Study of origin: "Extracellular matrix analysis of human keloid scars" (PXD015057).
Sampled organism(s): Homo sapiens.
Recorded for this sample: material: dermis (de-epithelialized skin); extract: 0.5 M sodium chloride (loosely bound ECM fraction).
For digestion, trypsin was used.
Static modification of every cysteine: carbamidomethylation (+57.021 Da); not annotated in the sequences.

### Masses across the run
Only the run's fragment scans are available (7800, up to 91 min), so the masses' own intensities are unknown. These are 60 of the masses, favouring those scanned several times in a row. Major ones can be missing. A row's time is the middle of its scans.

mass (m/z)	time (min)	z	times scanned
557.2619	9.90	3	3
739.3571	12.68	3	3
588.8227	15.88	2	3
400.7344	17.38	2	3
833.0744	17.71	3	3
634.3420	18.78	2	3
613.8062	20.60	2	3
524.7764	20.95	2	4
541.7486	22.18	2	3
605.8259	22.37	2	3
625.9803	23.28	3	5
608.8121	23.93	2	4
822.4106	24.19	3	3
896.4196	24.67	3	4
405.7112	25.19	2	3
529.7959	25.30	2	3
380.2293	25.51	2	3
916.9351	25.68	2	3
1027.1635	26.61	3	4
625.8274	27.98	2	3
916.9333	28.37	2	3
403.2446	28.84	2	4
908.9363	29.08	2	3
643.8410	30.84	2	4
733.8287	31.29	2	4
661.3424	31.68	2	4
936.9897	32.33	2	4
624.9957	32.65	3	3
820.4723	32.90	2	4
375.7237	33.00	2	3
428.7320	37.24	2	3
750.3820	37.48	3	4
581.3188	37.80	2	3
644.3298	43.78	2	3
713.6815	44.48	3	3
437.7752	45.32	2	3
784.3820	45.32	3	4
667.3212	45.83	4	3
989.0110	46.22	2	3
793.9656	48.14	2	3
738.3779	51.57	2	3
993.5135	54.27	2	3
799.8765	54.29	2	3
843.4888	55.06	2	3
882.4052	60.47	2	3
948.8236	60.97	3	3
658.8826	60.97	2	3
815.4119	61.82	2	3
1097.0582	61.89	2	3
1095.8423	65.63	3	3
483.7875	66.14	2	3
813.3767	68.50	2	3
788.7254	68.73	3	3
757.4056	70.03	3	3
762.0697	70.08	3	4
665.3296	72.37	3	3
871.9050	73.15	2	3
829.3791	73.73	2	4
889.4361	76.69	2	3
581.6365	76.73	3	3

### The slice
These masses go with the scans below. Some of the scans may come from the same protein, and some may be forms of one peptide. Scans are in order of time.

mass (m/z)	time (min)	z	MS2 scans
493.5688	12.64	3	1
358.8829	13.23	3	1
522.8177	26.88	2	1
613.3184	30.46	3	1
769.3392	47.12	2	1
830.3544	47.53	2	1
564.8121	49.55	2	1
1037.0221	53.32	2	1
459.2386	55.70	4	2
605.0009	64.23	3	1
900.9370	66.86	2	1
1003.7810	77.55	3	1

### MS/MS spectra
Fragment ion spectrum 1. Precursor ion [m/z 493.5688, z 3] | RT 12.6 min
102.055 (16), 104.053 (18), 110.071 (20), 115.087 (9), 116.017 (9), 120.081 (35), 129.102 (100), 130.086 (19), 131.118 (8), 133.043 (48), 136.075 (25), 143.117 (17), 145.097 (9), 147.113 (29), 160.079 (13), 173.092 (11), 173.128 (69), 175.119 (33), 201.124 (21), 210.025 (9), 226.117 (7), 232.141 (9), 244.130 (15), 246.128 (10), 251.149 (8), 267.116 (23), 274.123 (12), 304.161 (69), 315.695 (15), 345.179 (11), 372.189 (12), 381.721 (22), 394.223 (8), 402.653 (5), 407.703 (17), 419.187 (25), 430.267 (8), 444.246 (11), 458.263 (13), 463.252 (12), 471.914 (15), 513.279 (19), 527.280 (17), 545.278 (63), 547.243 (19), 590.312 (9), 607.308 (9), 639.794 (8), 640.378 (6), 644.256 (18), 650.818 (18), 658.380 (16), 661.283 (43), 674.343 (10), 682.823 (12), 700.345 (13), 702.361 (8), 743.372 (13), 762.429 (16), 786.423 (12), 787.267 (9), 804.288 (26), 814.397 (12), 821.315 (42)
Proposed sequence: SIKDTICNQDER, secure, 99%
Protein: Coronin-1C (CORO1C, Q9ULV4)
Peak annotations: 175.119 = y1, 304.161 = y2, 419.187 = y3, 547.243 = y4, 274.123 = y4^2+, 661.283 = y5, 821.315 = y6, 639.794 = y10^2+, 201.124 = b2, 444.246 = b4, 658.380 = b6, 644.256 = y5-NH3, 804.288 = y6-NH3, 402.653 = y6-NH3^2+, 527.280 = b5-H2O, 640.378 = b6-H2O, 173.128 = a2, 345.179 = internal KDT, 458.263 = internal IKDT, 102.055 = E immonium, 133.043 = C(cam) immonium

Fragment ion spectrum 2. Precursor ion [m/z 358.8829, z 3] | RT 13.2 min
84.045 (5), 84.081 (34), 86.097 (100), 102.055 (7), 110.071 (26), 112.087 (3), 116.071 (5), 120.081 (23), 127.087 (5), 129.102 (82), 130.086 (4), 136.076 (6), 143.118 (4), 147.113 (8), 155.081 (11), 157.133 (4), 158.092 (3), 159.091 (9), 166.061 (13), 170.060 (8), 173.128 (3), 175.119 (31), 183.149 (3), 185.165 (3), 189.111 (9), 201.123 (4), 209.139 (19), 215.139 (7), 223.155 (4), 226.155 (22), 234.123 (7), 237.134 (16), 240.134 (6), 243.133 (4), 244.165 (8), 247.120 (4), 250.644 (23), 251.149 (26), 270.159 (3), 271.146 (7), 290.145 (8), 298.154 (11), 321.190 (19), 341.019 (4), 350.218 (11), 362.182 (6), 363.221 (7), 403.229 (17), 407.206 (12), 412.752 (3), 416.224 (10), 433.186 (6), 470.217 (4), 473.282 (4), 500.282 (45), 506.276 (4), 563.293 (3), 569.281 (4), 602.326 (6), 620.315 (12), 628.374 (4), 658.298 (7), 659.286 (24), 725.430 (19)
Proposed sequence: IHVPKPLDR, probable, 90%
Protein: Protein O-glucosyltransferase 3 (POGLUT3, Q7Z4H8)
Peak annotations: 175.119 = y1, 290.145 = y2, 403.229 = y3, 500.282 = y4, 250.644 = y4^2+, 628.374 = y5, 725.430 = y6, 363.221 = y6^2+, 412.752 = y7^2+, 321.190 = y8^3+, 251.149 = b2, 350.218 = b3, 158.092 = y1-NH3, 223.155 = a2, 84.081 = K-NH3 immonium, 86.097 = L/I immonium, 110.071 = H immonium, 112.087 = R-NH3 immonium

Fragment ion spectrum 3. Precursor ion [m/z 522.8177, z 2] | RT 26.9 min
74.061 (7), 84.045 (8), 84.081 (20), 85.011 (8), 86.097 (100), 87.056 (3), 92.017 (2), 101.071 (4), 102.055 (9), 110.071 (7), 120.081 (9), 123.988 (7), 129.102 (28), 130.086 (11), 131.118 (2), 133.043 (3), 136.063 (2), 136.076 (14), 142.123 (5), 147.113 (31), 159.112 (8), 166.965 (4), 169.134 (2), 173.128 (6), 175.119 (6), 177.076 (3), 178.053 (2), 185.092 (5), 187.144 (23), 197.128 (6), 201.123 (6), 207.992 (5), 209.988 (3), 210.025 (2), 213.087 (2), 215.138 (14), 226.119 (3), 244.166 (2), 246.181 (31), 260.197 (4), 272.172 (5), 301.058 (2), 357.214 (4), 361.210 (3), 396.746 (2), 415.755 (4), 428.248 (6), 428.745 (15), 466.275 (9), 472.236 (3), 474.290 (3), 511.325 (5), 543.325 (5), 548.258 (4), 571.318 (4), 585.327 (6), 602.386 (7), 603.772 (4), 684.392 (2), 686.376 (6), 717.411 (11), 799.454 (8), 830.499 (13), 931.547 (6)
Proposed sequence: LTLDKLDVK, secure, 99%
Protein: Phosphoglycerate kinase 1 (PGK1, P00558)
Peak annotations: 147.113 = y1, 246.181 = y2, 361.210 = y3, 474.290 = y4, 602.386 = y5, 717.411 = y6, 830.499 = y7, 415.755 = y7^2+, 931.547 = y8, 466.275 = y8^2+, 215.138 = b2, 799.454 = b7, 129.102 = y1-H2O, 130.086 = y1-NH3, 197.128 = b2-H2O, 187.144 = a2, 357.214 = internal LDK, 472.236 = internal DKLD, 74.061 = T immonium, 84.081 = K-NH3 immonium, 86.097 = L/I immonium

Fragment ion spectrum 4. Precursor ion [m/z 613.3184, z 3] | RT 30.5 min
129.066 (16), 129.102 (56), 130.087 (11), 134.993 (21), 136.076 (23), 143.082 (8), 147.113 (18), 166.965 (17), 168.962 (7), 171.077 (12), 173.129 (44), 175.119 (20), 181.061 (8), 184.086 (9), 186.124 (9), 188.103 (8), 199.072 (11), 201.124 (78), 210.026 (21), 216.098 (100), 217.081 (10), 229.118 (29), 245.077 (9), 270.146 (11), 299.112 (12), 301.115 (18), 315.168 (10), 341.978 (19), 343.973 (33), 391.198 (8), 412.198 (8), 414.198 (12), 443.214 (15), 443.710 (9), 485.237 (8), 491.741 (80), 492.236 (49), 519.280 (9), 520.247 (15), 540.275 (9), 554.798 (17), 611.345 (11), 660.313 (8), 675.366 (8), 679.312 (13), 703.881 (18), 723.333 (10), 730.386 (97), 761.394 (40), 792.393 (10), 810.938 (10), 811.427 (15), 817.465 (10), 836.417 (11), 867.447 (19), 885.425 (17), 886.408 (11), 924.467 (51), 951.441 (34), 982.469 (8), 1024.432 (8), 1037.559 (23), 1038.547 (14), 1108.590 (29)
Proposed sequence: KEVTDEIVKEFM[Oxidation]TPR, uncertain, 60%
Protein: Tryptophan--tRNA ligase, cytoplasmic (WARS1, P23381), if the peptide is right
Peak annotations: 175.119 = y1, 520.247 = y4, 924.467 = y7

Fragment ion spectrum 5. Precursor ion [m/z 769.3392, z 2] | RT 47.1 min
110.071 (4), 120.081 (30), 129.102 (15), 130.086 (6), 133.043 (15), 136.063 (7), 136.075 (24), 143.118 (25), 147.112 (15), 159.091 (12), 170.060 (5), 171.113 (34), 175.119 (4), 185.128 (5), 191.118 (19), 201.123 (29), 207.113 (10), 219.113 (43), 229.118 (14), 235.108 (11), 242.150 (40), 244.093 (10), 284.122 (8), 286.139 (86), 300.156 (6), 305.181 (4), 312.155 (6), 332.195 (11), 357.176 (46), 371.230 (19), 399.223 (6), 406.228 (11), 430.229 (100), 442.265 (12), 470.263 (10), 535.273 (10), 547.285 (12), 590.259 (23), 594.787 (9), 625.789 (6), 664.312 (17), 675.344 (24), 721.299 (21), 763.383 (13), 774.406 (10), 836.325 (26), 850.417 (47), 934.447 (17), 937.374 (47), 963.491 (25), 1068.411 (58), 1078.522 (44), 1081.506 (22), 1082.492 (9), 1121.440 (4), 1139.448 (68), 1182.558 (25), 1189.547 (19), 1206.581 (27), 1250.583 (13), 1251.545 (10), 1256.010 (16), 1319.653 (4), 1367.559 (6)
Proposed sequence: GLDIAMTDMCPGEK, secure, 99%
Protein: Peptidyl-prolyl cis-trans isomerase FKBP7 (FKBP7, Q9Y680)
Peak annotations: 147.112 = y1, 430.229 = y4, 590.259 = y5, 721.299 = y6, 836.325 = y7, 937.374 = y8, 1068.411 = y9, 1139.448 = y10, 1367.559 = y12, 171.113 = b2, 286.139 = b3, 399.223 = b4, 470.263 = b5, 129.102 = y1-H2O, 130.086 = y1-NH3, 1121.440 = y10-H2O, 143.118 = a2, 371.230 = a4, 442.265 = a5, 185.128 = internal IA, 201.123 = internal LD-CO, 229.118 = internal LD, 284.122 = internal PGE, 300.156 = internal DIA, 133.043 = C(cam) immonium
Likely co-fragmented peptide: AGILTFCVGASQANK (2+), giving 242.150 = b3, 332.195 = y3, 547.285 = y5, 675.344 = y7, 763.383 = b7, 774.406 = y8, 1081.506 = y10, 1182.558 = y11

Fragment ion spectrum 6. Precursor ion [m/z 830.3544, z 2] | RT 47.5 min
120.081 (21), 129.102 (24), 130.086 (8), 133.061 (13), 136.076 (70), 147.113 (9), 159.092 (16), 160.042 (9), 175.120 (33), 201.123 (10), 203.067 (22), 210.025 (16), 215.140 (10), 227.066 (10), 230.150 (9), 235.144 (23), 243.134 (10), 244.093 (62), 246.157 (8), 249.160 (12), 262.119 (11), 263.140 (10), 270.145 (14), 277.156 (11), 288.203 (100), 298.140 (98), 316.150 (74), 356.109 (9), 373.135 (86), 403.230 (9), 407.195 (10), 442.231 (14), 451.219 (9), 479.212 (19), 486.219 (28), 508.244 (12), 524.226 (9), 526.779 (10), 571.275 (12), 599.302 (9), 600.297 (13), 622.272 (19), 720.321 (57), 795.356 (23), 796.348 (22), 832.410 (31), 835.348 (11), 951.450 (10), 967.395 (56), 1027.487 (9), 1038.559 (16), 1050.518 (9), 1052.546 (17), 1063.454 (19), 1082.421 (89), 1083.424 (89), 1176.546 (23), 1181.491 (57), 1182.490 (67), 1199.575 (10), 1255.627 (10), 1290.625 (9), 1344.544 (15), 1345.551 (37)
Proposed sequence: DSLYVDGDCTMDIR, secure, 99%
Protein: Profilin-2 (PFN2, P35080)
Peak annotations: 175.120 = y1, 288.203 = y2, 403.230 = y3, 795.356 = y6, 967.395 = y8, 1082.421 = y9, 1181.491 = y10, 1344.544 = y11, 203.067 = b2, 316.150 = b3, 479.212 = b4, 720.321 = y12-H2O^2+, 298.140 = b3-H2O, 451.219 = a4, 201.123 = internal SL, 235.144 = internal YV-CO, 249.160 = internal LY-CO, 263.140 = internal YV, 277.156 = internal LY, 136.076 = Y immonium, 1083.424 = y9 isotope, 1182.490 = y10 isotope

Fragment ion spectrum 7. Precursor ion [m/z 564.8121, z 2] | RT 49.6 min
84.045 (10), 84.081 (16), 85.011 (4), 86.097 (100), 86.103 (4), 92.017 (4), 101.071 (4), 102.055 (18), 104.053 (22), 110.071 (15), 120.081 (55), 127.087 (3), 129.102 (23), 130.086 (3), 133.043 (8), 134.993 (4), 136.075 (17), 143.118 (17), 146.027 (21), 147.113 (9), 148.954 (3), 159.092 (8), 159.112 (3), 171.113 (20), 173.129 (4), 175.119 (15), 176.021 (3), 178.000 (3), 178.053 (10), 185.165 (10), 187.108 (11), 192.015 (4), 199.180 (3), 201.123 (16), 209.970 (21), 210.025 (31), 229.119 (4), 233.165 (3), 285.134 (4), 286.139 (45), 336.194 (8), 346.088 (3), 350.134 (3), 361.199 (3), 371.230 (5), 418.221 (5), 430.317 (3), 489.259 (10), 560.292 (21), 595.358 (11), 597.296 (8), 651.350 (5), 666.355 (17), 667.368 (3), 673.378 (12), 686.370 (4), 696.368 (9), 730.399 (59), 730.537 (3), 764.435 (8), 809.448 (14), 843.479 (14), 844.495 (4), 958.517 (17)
Proposed sequence: VADIGLAAWGR, secure, 98%
Protein: Adenosylhomocysteinase (AHCY, P23526)
Peak annotations: 175.119 = y1, 418.221 = y3, 489.259 = y4, 560.292 = y5, 673.378 = y6, 730.399 = y7, 843.479 = y8, 958.517 = y9, 171.113 = b2, 286.139 = b3, 143.118 = a2, 201.123 = internal DI-CO, 229.119 = internal DI, 86.097 = L/I immonium, 159.092 = W immonium

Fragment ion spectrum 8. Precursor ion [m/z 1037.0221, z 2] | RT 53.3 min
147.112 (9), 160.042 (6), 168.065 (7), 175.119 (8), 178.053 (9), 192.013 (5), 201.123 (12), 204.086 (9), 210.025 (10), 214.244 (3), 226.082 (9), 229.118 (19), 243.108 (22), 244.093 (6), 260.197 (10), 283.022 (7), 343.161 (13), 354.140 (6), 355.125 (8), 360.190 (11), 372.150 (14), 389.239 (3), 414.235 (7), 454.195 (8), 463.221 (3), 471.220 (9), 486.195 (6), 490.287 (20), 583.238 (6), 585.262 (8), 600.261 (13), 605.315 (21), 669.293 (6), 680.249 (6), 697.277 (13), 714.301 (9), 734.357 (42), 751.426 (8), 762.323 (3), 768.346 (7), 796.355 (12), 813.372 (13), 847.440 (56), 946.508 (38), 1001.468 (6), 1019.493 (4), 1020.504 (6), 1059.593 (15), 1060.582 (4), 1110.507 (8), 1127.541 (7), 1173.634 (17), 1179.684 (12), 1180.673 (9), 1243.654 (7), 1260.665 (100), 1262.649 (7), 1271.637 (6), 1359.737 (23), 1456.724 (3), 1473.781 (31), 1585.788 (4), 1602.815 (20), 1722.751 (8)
Proposed sequence: VENQENVSNLVIEDTELK, secure, 99%
Protein: Adenylyl cyclase-associated protein 1 (CAP1, Q01518)
Peak annotations: 147.112 = y1, 260.197 = y2, 389.239 = y3, 490.287 = y4, 605.315 = y5, 734.357 = y6, 847.440 = y7, 946.508 = y8, 1059.593 = y9, 1173.634 = y10, 1260.665 = y11, 1359.737 = y12, 1473.781 = y13, 1602.815 = y14, 229.118 = b2, 343.161 = b3, 471.220 = b4, 600.261 = b5, 714.301 = b6, 813.372 = b7, 1127.541 = b10, 1585.788 = y14-NH3, 454.195 = b4-NH3, 583.238 = b5-NH3, 697.277 = b6-NH3, 796.355 = b7-NH3, 1110.507 = b10-NH3, 201.123 = a2, 226.082 = internal EN-H2O, 243.108 = internal NQ, 244.093 = internal EN, 354.140 = internal ENQ-H2O, 372.150 = internal ENQ, 414.235 = internal VSNL, 486.195 = internal NQEN

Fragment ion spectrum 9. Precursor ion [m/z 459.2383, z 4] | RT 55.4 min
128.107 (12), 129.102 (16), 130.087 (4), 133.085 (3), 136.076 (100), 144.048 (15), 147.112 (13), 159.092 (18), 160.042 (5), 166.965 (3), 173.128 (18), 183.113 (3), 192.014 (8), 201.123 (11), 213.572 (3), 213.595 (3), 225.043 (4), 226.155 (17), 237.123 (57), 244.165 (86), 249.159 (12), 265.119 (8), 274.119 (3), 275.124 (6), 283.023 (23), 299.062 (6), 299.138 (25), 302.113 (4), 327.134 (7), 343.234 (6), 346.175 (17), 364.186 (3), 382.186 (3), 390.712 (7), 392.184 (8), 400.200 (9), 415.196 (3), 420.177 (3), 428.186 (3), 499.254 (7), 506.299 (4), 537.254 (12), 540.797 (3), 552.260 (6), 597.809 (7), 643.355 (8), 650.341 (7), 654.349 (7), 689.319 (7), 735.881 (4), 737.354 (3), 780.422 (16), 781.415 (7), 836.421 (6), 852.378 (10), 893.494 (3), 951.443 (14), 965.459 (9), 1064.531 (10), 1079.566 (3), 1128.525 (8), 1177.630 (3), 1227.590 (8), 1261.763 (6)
Proposed sequence: VTYYLDWIHHYVPK, secure, 99%
Protein: Tryptase alpha/beta-1 (TPSAB1, Q15661) (or a close relative)
Peak annotations: 147.112 = y1, 244.165 = y2, 343.234 = y3, 506.299 = y4, 643.355 = y5, 780.422 = y6, 390.712 = y6^2+, 893.494 = y7, 1079.566 = y8, 597.809 = y9^2+, 654.349 = y10^2+, 735.881 = y11^2+, 201.123 = b2, 364.186 = b3, 129.102 = y1-H2O, 130.087 = y1-NH3, 226.155 = y2-H2O, 183.113 = b2-H2O, 346.175 = b3-H2O, 737.354 = b6-H2O, 173.128 = a2, 237.123 = internal TY-CO, 265.119 = internal TY, 274.119 = internal DW-CO, 275.124 = internal HH, 299.138 = internal YY-CO, 302.113 = internal DW, 327.134 = internal YY, 392.184 = internal YLD, 400.200 = internal HYV, 415.196 = internal LDW, 537.254 = internal HHYV, 552.260 = internal DWIH, 136.076 = Y immonium, 159.092 = W immonium

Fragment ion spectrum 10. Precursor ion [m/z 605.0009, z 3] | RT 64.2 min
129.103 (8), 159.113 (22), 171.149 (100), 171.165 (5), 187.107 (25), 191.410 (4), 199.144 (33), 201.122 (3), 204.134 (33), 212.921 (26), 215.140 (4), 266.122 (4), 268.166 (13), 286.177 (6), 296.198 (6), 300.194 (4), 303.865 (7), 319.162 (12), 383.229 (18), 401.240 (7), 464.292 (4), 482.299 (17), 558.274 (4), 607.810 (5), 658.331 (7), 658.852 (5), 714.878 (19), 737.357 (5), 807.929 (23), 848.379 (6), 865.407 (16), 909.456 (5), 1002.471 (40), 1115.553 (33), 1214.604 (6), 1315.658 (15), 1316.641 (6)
Proposed sequence: not identified

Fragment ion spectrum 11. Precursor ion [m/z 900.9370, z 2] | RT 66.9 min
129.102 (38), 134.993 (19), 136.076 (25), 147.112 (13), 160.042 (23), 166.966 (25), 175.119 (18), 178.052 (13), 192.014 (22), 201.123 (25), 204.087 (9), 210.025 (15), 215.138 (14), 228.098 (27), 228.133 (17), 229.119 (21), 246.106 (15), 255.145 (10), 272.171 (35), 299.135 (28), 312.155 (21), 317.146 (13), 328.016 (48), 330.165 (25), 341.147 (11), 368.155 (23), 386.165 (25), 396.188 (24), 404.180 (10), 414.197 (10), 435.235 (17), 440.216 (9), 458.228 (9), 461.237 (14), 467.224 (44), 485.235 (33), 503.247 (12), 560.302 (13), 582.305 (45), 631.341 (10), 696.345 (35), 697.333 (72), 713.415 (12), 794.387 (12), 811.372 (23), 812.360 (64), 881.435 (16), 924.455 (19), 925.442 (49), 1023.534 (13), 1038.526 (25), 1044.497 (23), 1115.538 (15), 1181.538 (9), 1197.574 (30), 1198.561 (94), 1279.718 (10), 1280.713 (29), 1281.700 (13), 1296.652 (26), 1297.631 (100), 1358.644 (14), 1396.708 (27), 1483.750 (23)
Proposed sequence: DLTLDQAYSYAVENAK, probable, 90%
Protein: Tryptophan--tRNA ligase, cytoplasmic (WARS1, P23381)
Peak annotations: 147.112 = y1, 461.237 = y4, 560.302 = y5, 631.341 = y6, 881.435 = y8, 1044.497 = y9, 1115.538 = y10, 229.119 = b2, 330.165 = b3, 129.102 = y1-H2O, 312.155 = b3-H2O, 201.123 = a2, 136.076 = Y immonium

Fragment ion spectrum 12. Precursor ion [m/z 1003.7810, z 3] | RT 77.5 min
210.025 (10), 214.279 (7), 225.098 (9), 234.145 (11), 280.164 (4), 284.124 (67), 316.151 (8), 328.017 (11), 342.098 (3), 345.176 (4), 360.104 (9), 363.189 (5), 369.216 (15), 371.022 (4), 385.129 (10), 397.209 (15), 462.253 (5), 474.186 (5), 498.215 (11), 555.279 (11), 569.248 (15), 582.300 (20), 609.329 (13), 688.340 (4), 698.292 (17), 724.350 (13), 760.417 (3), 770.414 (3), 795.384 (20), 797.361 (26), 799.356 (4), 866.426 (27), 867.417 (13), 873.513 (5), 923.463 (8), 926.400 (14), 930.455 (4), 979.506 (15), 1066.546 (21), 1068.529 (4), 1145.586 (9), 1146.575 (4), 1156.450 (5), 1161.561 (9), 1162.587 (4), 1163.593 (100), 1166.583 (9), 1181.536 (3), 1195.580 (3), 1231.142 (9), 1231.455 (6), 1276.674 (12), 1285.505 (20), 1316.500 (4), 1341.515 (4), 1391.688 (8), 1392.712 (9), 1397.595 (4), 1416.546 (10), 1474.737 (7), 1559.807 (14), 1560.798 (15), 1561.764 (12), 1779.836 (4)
Proposed sequence: none found

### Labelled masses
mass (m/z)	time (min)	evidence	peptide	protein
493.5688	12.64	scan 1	SIKDTICNQDER	CORO1C
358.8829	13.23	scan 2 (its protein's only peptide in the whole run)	IHVPKPLDR	POGLUT3 (rests on one peptide)
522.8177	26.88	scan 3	LTLDKLDVK	PGK1
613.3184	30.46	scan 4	KEVTDEIVKEFM[Oxidation]TPR (uncertain)	WARS1, if the peptide is right
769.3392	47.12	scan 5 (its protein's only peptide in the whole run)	GLDIAMTDMCPGEK	FKBP7 (rests on one peptide)
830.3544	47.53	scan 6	DSLYVDGDCTMDIR	PFN2
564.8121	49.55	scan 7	VADIGLAAWGR	AHCY
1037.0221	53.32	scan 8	VENQENVSNLVIEDTELK	CAP1
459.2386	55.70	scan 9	VTYYLDWIHHYVPK	TPSAB1 (or a close relative)
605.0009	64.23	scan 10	unknown	-
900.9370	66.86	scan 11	DLTLDQAYSYAVENAK	WARS1
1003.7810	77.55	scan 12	unknown	-